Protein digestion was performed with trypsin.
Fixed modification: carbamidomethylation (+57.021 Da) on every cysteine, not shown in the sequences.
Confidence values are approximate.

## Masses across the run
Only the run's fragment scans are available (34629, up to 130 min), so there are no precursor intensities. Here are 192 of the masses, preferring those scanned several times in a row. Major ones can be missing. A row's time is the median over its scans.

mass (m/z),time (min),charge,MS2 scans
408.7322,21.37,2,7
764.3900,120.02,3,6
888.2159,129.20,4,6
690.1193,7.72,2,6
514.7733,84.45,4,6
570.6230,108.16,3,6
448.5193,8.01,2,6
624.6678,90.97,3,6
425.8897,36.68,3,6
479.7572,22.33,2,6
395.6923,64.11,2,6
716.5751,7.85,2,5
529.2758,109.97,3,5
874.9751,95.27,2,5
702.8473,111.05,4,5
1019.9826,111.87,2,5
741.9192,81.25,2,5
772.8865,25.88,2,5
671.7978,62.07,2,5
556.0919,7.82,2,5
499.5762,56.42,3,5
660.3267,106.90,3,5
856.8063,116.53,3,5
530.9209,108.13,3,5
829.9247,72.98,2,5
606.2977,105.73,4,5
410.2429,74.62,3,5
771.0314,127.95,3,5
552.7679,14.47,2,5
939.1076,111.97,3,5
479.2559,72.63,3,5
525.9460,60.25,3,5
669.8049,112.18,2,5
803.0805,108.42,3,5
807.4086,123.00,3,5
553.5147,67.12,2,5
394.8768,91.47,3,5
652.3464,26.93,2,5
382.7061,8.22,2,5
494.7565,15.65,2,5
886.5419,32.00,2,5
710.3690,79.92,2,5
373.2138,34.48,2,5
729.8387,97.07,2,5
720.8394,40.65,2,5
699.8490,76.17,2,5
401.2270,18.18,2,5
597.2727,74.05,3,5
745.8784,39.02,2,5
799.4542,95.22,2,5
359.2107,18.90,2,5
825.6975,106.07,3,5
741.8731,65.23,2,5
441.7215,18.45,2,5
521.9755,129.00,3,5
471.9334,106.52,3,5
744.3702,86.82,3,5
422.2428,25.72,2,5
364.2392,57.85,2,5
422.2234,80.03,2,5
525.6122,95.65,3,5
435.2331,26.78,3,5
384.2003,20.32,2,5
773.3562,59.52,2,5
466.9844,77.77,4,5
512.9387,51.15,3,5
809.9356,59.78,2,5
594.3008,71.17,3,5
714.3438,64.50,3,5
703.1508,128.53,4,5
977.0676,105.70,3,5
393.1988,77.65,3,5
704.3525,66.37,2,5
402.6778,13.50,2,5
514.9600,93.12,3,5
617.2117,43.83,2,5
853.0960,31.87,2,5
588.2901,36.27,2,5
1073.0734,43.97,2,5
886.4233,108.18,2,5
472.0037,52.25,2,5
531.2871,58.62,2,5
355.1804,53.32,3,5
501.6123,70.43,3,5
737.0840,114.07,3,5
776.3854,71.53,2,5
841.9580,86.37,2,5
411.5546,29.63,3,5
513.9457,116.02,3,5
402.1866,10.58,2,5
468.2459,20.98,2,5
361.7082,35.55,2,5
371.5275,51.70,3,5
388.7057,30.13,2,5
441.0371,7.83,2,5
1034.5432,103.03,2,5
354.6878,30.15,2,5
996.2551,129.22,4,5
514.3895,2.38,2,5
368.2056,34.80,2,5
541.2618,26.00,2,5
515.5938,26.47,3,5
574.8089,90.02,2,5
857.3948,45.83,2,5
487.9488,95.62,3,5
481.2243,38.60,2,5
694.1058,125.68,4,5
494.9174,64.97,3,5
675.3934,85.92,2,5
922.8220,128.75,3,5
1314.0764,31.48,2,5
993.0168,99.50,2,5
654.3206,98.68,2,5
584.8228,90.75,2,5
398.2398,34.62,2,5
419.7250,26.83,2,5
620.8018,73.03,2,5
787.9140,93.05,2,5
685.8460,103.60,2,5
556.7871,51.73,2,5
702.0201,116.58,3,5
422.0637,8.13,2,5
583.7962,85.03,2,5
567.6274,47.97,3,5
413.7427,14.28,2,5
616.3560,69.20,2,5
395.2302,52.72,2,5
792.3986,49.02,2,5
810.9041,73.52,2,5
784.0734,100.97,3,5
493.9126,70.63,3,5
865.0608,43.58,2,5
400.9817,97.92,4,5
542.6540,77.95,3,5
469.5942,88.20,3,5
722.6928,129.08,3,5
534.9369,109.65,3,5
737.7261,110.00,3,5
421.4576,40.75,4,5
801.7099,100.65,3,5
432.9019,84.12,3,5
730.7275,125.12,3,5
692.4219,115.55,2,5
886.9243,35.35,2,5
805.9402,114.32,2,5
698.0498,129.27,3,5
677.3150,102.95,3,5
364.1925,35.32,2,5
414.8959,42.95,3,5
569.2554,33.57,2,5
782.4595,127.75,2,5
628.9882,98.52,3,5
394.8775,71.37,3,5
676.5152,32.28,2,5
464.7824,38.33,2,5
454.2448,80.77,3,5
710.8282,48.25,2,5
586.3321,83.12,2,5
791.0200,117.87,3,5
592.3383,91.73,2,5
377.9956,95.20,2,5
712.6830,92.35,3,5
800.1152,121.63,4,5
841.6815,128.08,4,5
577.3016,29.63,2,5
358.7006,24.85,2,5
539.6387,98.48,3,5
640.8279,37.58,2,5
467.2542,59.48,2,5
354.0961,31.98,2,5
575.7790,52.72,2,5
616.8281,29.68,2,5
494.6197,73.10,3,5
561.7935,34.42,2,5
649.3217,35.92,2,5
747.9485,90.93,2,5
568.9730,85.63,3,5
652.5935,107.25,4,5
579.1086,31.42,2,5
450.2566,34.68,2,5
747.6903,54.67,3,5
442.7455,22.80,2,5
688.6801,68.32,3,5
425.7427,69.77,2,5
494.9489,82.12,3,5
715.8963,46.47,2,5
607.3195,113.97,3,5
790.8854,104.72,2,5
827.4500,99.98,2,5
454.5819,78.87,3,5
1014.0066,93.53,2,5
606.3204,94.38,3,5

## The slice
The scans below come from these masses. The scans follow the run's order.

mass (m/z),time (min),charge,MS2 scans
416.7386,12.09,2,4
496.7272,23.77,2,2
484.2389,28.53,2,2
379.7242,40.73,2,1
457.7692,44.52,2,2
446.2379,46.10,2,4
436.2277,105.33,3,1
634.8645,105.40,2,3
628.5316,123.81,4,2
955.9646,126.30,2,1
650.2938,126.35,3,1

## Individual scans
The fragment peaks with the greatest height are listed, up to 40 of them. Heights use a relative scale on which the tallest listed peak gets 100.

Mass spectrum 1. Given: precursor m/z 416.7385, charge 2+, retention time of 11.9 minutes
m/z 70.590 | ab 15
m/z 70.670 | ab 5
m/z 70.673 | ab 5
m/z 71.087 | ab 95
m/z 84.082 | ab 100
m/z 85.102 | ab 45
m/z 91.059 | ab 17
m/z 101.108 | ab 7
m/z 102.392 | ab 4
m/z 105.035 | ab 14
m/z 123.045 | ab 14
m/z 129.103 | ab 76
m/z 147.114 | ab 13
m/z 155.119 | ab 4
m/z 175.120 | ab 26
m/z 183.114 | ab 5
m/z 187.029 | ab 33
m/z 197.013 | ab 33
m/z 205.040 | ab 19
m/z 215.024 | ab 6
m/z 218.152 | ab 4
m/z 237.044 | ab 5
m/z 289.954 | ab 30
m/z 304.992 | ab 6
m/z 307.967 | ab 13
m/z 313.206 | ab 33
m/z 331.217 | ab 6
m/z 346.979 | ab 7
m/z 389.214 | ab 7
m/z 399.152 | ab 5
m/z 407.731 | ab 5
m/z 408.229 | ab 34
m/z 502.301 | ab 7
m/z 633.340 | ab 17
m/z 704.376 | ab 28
Labelled peaks: 147.114 y1; 218.152 y2; 389.214 y4; 502.301 y5; 633.340 y6; 704.376 y7; 129.103 y1-H2O; 183.114 b2-NH3; 101.108 a1; 407.731 precursor-H2O²⁺; 408.229 precursor-NH3²⁺; 84.082 immonium K-NH3
Hits:
* KAMIGNAK [99%]

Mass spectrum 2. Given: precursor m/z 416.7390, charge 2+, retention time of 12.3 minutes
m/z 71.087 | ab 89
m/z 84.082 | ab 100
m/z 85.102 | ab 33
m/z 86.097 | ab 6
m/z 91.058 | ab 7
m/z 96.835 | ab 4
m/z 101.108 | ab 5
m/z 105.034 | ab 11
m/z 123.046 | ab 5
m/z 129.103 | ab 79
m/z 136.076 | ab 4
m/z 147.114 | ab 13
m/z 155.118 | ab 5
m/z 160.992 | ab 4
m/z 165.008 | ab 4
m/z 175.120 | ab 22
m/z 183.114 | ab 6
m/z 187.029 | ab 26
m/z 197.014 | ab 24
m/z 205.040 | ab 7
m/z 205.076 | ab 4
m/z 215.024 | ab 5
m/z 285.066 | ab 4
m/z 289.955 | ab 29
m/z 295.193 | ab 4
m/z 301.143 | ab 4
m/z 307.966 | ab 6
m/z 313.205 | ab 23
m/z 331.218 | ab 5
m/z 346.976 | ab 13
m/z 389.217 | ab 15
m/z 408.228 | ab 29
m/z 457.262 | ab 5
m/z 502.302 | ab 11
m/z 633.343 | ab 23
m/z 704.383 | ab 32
Same precursor as scan 1 and at about the same time. The peaks in common include scan 1's y1, y4, y5, y6 and y7.
Labelled peaks: 147.114 y1; 389.217 y4; 502.302 y5; 633.343 y6; 704.383 y7; 129.103 y1-H2O; 183.114 b2-NH3; 101.108 a1; 408.228 precursor-NH3²⁺; 84.082 immonium K-NH3; 86.097 immonium L/I
Hits:
* KAMIGNAK [99%]

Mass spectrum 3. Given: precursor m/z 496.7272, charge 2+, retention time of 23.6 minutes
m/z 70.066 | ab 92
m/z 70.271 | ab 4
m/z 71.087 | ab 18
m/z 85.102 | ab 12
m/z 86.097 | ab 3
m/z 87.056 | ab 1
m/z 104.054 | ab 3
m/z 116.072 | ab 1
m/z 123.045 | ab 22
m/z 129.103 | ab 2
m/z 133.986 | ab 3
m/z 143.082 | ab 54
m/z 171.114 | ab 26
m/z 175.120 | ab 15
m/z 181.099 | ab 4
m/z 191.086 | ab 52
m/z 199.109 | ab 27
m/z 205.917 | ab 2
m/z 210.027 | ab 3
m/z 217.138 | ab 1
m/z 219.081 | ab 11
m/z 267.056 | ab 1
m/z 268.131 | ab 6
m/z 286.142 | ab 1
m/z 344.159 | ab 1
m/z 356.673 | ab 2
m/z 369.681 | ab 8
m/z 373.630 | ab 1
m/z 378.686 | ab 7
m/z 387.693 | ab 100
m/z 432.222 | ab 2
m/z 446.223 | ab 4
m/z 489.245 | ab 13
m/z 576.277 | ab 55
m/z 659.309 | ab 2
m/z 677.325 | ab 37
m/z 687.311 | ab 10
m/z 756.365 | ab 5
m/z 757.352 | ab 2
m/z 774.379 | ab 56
Labelled peaks: 175.120 y1; 432.222 y4; 489.245 y5; 576.277 y6; 677.325 y7; 774.379 y8; 387.693 y8²⁺; 219.081 b2; 344.159 y3-NH3; 659.309 y7-H2O; 756.365 y8-H2O; 757.352 y8-NH3; 378.686 y8-H2O²⁺; 191.086 a2; 143.082 internal-AA; 171.114 internal-PT-CO; 181.099 internal-PT-H2O; 199.109 internal-PT; 268.131 internal-PTS-H2O; 286.142 internal-PTS; 70.066 immonium P; 104.054 immonium M
Hits:
* SMPTSGAADR [99%]

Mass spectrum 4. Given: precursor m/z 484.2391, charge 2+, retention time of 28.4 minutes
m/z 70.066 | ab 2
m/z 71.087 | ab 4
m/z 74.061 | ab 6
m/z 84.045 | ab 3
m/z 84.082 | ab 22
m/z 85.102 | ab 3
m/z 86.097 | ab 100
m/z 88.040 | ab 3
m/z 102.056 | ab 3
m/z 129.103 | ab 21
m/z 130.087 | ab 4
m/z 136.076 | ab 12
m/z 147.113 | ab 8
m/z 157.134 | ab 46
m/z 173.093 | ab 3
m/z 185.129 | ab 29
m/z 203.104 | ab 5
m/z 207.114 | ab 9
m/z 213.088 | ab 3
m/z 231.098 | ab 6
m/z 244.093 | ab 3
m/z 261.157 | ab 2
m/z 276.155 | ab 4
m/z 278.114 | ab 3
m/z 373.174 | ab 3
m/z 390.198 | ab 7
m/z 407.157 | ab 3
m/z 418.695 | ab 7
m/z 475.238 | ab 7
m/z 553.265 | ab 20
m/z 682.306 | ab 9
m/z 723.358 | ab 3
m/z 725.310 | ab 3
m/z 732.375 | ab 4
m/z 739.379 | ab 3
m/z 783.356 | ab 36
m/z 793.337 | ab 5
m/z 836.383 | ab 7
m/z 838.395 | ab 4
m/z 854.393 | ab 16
Labelled peaks: 147.113 y1; 276.155 y2; 390.198 y3; 553.265 y4; 682.306 y5; 783.356 y6; 854.393 y7; 185.129 b2; 129.103 y1-H2O; 130.087 y1-NH3; 373.174 y3-NH3; 836.383 y7-H2O; 418.695 y7-H2O²⁺; 157.134 a2; 475.238 precursor-H2O²⁺; 173.093 internal-AT; 203.104 internal-TE-CO; 213.088 internal-TE-H2O; 231.098 internal-TE; 244.093 internal-NE; 278.114 internal-YN; 407.157 internal-EYN; 74.061 immonium T; 84.045 immonium E-H2O; 84.082 immonium K-NH3; 86.097 immonium L/I; 102.056 immonium E; 136.076 immonium Y
Hits:
* LATEYNEK [99%]

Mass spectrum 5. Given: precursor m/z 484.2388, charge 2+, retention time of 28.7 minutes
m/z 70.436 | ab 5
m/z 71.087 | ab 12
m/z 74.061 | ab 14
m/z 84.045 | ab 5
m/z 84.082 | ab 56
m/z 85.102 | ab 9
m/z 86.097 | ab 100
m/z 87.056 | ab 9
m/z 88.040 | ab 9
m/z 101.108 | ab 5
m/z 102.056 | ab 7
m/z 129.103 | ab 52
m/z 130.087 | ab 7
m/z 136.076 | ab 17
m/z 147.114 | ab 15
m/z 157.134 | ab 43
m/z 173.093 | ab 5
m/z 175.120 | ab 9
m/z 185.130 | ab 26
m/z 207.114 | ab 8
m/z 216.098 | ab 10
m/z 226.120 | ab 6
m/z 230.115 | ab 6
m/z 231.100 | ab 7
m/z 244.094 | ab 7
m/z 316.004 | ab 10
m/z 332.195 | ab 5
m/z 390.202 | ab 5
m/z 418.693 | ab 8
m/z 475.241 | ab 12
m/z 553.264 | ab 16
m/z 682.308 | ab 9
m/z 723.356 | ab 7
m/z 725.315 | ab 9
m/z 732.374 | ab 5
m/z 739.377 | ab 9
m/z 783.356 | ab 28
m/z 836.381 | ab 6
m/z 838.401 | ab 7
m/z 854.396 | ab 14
Same precursor as scan 4 and at about the same time. Recurring here: scan 4's b2, y1, y3, y4, y5, y6 and y7.
Labelled peaks: 147.114 y1; 390.202 y3; 553.264 y4; 682.308 y5; 783.356 y6; 854.396 y7; 185.130 b2; 129.103 y1-H2O; 130.087 y1-NH3; 836.381 y7-H2O; 418.693 y7-H2O²⁺; 157.134 a2; 475.241 precursor-H2O²⁺; 173.093 internal-AT; 216.098 internal-NE-CO; 231.100 internal-TE; 244.094 internal-NE; 74.061 immonium T; 84.045 immonium E-H2O; 84.082 immonium K-NH3; 86.097 immonium L/I; 87.056 immonium N; 101.108 immonium K; 102.056 immonium E; 136.076 immonium Y
Hits:
* LATEYNEK [99%]

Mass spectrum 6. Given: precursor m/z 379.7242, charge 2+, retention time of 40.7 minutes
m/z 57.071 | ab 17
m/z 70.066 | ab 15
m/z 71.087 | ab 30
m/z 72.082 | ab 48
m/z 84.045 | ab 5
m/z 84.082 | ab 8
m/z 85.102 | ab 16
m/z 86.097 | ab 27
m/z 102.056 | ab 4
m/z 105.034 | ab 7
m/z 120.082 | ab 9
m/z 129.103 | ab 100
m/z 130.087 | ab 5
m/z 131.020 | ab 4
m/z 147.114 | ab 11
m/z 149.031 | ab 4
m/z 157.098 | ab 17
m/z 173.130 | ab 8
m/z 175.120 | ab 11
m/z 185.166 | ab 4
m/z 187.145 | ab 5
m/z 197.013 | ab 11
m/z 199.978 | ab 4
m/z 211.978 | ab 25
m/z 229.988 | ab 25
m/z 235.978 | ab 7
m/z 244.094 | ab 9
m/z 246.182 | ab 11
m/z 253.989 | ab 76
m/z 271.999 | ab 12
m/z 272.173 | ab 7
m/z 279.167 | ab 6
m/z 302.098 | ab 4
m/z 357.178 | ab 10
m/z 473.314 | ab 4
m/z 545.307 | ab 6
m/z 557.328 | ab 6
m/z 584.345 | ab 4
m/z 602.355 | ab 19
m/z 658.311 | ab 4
Labelled peaks: 147.114 y1; 246.182 y2; 473.314 y4; 602.355 y5; 157.098 b2; 130.087 y1-NH3; 584.345 y5-H2O; 129.103 a2; 244.094 internal-EN; 357.178 internal-ENI; 72.082 immonium V; 84.045 immonium E-H2O; 84.082 immonium K-NH3; 86.097 immonium L/I; 102.056 immonium E
Hits:
* GVENIVK [60%]

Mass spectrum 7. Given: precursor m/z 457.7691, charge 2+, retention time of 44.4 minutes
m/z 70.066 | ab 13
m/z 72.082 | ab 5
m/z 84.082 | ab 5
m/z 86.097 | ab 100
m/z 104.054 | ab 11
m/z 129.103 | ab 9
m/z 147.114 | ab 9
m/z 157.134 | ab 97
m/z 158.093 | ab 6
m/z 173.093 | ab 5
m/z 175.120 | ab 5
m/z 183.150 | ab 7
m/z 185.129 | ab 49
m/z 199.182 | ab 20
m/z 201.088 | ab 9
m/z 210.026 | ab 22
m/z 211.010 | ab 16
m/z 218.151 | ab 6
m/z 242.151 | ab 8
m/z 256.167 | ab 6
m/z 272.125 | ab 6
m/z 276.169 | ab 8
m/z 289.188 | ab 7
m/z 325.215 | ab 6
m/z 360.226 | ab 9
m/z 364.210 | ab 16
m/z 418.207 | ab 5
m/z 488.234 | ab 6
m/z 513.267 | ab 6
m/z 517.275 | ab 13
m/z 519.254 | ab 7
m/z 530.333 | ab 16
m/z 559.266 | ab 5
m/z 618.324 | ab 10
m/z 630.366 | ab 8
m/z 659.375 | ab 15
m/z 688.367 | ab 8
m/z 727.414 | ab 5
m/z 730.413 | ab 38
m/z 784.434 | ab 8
Labelled peaks: 147.114 y1; 218.151 y2; 289.188 y3; 360.226 y4; 530.333 y6; 659.375 y7; 730.413 y8; 185.129 b2; 256.167 b3; 129.103 y1-H2O; 157.134 a2; 173.093 internal-AE-CO; 201.088 internal-AE; 242.151 internal-AVA; 272.125 internal-AEA; 72.082 immonium V; 84.082 immonium K-NH3; 86.097 immonium L/I
Hits:
* ALAEAVAAAK [99%]

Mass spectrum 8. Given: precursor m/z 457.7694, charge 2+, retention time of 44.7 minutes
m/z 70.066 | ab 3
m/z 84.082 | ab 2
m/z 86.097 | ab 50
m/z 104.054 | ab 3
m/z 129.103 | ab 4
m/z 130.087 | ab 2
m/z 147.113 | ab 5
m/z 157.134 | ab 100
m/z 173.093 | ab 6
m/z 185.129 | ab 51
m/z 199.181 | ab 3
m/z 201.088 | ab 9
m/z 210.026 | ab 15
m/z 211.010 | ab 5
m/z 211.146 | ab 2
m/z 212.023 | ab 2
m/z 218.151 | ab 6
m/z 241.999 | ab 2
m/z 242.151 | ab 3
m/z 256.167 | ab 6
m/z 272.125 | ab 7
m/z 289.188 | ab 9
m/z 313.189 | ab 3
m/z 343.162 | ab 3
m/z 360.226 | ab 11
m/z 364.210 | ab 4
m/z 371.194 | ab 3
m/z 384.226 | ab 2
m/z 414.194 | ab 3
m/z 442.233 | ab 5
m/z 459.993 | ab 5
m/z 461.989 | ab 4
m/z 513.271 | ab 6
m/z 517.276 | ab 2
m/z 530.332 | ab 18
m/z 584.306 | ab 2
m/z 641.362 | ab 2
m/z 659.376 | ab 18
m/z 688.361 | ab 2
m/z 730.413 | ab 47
The same precursor as scan 7 and at about the same time. Recurring here: that scan's b3, y1, y2, y3, y4, y6, y7 and y8.
Labelled peaks: 147.113 y1; 218.151 y2; 289.188 y3; 360.226 y4; 530.332 y6; 659.376 y7; 730.413 y8; 185.129 b2; 256.167 b3; 129.103 y1-H2O; 130.087 y1-NH3; 641.362 y7-H2O; 157.134 a2; 173.093 internal-AE-CO; 201.088 internal-AE; 242.151 internal-AVA; 272.125 internal-AEA; 313.189 internal-AVAA; 371.194 internal-AEAV; 84.082 immonium K-NH3; 86.097 immonium L/I
Hits:
* ALAEAVAAAK [99%]

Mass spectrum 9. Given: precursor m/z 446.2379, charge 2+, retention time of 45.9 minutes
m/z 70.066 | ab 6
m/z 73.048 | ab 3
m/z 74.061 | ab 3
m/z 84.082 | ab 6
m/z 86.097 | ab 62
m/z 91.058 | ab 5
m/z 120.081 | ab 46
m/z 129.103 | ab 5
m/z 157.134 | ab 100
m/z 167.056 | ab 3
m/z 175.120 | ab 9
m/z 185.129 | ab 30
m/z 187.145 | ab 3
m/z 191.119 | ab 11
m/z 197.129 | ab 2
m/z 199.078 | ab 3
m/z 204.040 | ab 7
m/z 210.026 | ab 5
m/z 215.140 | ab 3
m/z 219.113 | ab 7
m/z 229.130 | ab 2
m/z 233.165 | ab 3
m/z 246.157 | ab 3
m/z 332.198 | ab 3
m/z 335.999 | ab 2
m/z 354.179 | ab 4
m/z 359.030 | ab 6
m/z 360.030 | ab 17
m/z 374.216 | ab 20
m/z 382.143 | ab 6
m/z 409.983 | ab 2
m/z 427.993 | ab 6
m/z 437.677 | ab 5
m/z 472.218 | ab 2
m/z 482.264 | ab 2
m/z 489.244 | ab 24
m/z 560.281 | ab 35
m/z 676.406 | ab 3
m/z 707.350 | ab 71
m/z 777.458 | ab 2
Labelled peaks: 175.120 y1; 246.157 y2; 374.216 y3; 489.244 y4; 560.281 y5; 707.350 y6; 354.179 y6²⁺; 185.129 b2; 332.198 b3; 229.130 y2-NH3; 472.218 y4-NH3; 157.134 a2; 191.119 internal-FA-CO; 219.113 internal-FA; 86.097 immonium L/I; 120.081 immonium F
Hits:
* AIFADQAR [99%]

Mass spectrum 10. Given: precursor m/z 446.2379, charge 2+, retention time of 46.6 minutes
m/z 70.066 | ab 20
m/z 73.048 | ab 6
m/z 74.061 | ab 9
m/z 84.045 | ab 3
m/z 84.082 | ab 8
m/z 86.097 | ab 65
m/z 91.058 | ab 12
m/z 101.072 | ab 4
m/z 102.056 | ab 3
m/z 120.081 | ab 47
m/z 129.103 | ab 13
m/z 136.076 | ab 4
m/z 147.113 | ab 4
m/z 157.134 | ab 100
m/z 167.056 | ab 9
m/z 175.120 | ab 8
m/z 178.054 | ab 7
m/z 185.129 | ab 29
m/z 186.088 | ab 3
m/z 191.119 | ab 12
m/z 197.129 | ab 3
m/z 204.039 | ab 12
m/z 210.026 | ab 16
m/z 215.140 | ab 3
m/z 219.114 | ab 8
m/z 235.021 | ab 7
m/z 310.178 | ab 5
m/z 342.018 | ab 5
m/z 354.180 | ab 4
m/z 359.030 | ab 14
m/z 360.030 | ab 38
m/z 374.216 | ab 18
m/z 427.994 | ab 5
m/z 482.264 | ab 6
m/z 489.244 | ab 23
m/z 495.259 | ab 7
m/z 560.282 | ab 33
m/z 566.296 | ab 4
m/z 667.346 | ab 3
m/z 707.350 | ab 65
The same precursor as scan 9. The peaks in common include scan 9's b2, y1, y3, y4, y5, y6 and y6²⁺.
Labelled peaks: 175.120 y1; 374.216 y3; 489.244 y4; 560.282 y5; 707.350 y6; 354.180 y6²⁺; 185.129 b2; 157.134 a2; 191.119 internal-FA-CO; 219.114 internal-FA; 84.045 immonium Q-NH3; 86.097 immonium L/I; 101.072 immonium Q; 120.081 immonium F
Hits:
* AIFADQAR [99%]

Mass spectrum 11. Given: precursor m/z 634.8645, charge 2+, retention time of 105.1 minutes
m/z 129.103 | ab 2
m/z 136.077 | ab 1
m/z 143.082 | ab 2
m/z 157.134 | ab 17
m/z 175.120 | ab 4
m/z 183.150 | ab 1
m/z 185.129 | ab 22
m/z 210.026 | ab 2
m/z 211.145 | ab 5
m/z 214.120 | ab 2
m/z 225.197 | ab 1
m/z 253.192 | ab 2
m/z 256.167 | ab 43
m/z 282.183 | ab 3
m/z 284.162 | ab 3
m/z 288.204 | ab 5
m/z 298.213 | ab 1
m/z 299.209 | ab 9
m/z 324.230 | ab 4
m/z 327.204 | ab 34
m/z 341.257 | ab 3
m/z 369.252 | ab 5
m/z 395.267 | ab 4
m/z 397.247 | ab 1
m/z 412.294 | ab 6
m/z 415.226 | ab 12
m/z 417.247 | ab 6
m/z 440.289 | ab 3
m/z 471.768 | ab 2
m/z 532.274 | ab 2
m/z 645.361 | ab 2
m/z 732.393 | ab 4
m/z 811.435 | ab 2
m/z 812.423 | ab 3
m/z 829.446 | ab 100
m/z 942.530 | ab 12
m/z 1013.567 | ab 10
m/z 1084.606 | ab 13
Labelled peaks: 175.120 y1; 288.204 y2; 417.247 y3; 532.274 y4; 645.361 y5; 732.393 y6; 829.446 y7; 415.226 y7²⁺; 942.530 y8; 471.768 y8²⁺; 1013.567 y9; 1084.606 y10; 185.129 b2; 256.167 b3; 327.204 b4; 440.289 b5; 811.435 y7-H2O; 812.423 y7-NH3; 157.134 a2; 299.209 a4; 412.294 a5; 143.082 internal-AA; 183.150 internal-LP-CO; 211.145 internal-LP; 282.183 internal-ALP; 369.252 internal-LAAL
Hits:
* ALAALPSLDELR [99%]

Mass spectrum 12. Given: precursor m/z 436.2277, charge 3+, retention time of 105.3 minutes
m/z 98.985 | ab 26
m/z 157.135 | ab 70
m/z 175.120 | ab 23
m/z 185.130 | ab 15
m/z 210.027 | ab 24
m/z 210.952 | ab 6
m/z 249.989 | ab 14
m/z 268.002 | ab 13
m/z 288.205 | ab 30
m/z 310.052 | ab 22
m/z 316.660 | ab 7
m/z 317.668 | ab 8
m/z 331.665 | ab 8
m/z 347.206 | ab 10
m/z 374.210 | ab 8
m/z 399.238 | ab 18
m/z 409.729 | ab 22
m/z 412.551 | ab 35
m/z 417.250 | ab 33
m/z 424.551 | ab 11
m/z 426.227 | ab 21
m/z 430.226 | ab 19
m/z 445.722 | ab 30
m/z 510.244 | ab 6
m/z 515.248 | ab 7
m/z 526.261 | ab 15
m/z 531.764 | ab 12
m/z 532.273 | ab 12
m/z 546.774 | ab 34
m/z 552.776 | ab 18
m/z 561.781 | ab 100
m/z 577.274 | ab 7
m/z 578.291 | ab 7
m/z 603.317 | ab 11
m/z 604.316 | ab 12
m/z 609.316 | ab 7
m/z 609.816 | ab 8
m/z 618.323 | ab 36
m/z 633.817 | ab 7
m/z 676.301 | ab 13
Labelled peaks: 175.120 y1; 288.205 y2; 417.250 y3; 532.273 y4; 399.238 y3-H2O; 515.248 y4-NH3; 430.226 precursor-H2O³⁺
Hits:
* QADAIYLDEIR [35%]
* ALAALPSLDELR and a calcium ion in place of two protons (+37.947 Da), position not fixed by the fragments [20%]
The fragments do not clearly separate these candidates.

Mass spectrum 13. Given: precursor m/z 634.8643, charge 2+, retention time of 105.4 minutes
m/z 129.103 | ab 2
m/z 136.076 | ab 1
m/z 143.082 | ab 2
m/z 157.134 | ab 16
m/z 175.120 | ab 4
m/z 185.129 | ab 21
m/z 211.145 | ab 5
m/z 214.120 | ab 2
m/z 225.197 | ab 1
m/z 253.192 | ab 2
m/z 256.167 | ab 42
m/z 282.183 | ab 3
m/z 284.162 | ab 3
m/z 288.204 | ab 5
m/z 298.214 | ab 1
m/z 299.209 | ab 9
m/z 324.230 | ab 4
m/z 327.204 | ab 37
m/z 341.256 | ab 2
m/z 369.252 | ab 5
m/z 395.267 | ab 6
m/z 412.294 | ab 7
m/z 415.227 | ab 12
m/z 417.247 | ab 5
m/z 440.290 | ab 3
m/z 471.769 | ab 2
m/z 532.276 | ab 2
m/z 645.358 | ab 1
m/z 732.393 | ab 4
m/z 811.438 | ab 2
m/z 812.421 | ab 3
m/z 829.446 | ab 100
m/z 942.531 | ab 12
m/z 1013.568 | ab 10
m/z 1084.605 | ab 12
The same precursor as scan 11 and at about the same time. Recurring here: that scan's y5, y6, y7, y7²⁺, y8, y8²⁺, y9 and y10.
Labelled peaks: 175.120 y1; 288.204 y2; 417.247 y3; 532.276 y4; 645.358 y5; 732.393 y6; 829.446 y7; 415.227 y7²⁺; 942.531 y8; 471.769 y8²⁺; 1013.568 y9; 1084.605 y10; 185.129 b2; 256.167 b3; 327.204 b4; 440.290 b5; 811.438 y7-H2O; 812.421 y7-NH3; 157.134 a2; 299.209 a4; 412.294 a5; 143.082 internal-AA; 211.145 internal-LP; 282.183 internal-ALP; 369.252 internal-LAAL
Hits:
* ALAALPSLDELR [99%]

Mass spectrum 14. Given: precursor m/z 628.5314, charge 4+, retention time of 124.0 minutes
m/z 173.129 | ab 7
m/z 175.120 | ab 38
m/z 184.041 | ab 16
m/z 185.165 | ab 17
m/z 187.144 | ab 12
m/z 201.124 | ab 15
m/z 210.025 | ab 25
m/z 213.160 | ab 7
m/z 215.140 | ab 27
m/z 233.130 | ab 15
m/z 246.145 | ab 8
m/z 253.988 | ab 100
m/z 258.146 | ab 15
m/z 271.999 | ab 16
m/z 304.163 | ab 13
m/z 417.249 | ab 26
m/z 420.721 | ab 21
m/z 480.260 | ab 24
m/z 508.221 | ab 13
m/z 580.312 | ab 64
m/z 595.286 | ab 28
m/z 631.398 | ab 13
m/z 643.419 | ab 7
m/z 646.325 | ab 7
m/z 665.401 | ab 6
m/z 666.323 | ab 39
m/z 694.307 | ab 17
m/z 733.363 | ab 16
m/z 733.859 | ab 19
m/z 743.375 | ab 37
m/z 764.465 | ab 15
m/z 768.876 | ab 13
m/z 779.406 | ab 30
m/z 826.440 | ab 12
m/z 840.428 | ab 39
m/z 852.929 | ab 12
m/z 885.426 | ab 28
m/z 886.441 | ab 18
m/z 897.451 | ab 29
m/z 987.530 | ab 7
Labelled peaks: none
Hits: unassigned

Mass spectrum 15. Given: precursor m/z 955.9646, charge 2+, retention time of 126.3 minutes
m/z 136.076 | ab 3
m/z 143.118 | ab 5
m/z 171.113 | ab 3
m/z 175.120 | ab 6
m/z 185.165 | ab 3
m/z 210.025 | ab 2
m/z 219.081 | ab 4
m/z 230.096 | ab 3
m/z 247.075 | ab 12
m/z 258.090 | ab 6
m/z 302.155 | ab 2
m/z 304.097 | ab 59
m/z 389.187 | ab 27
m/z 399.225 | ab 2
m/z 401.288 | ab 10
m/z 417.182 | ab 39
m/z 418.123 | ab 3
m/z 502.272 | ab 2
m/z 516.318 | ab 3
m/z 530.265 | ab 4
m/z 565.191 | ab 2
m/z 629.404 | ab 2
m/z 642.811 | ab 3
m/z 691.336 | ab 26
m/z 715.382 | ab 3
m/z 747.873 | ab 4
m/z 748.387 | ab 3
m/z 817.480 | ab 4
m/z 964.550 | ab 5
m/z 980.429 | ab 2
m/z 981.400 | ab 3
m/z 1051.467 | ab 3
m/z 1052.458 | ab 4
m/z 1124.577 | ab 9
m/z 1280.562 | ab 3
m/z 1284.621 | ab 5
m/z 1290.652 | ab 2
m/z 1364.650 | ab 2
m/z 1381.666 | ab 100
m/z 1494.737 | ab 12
Labelled peaks: 175.120 y1; 401.288 y3; 516.318 y4; 629.404 y5; 817.480 y7; 964.550 y8; 1124.577 y9; 1284.621 y10; 642.811 y10²⁺; 1381.666 y11; 691.336 y11²⁺; 1494.737 y12; 747.873 y12²⁺; 247.075 b2; 304.097 b3; 417.182 b4; 530.265 b5; 1364.650 y11-NH3; 219.081 a2; 389.187 a4; 502.272 a5; 143.118 internal-GI-CO; 171.113 internal-GI; 230.096 internal-PC-CO; 258.090 internal-PC; 302.155 internal-MGI; 418.123 internal-PCC; 565.191 internal-PCCF
Hits:
* DMGIIPCCFSTLDLLR [99%]

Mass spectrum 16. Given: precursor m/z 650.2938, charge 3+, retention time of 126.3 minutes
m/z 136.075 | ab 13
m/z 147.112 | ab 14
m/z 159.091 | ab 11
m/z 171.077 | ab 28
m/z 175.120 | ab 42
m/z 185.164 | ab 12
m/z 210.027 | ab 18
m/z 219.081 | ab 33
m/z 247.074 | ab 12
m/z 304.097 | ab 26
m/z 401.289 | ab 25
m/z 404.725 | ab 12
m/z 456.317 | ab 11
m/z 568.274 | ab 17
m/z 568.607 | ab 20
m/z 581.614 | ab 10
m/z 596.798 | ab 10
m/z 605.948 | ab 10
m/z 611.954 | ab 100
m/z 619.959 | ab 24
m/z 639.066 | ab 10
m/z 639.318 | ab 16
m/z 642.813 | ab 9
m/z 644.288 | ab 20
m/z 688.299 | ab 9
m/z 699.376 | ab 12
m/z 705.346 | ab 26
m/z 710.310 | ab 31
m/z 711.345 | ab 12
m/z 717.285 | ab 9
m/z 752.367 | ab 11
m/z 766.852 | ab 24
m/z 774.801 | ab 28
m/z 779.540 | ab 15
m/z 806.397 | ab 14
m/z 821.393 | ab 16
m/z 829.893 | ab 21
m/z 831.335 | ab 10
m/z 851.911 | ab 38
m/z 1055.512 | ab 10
Labelled peaks: 175.120 y1; 401.289 y3; 710.310 y11²⁺; 766.852 y12²⁺; 851.911 y14²⁺; 568.274 y14³⁺; 611.954 y15³⁺; 247.074 b2; 304.097 b3; 219.081 a2; 644.288 precursor-H2O³⁺; 568.607 y14³⁺ isotope
Hits:
* DMGIIPCCFSTLDLLR with a calcium ion in place of two protons (+37.947 Da) (unlocalised) [40%]

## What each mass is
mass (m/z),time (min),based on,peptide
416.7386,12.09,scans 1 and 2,KAMIGNAK
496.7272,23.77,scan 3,SMPTSGAADR
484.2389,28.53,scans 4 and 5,LATEYNEK
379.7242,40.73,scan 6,GVENIVK (uncertain)
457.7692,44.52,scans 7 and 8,ALAEAVAAAK
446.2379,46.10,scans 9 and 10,AIFADQAR
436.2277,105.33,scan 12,QADAIYLDEIR (only a guess)
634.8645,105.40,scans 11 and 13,ALAALPSLDELR
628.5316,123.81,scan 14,unknown
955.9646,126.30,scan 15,DMGIIPCCFSTLDLLR
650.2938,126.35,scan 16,DMGIIPCCFSTLDLLR with a calcium ion in place of two protons (+37.947 Da); the site is not settled (only a guess)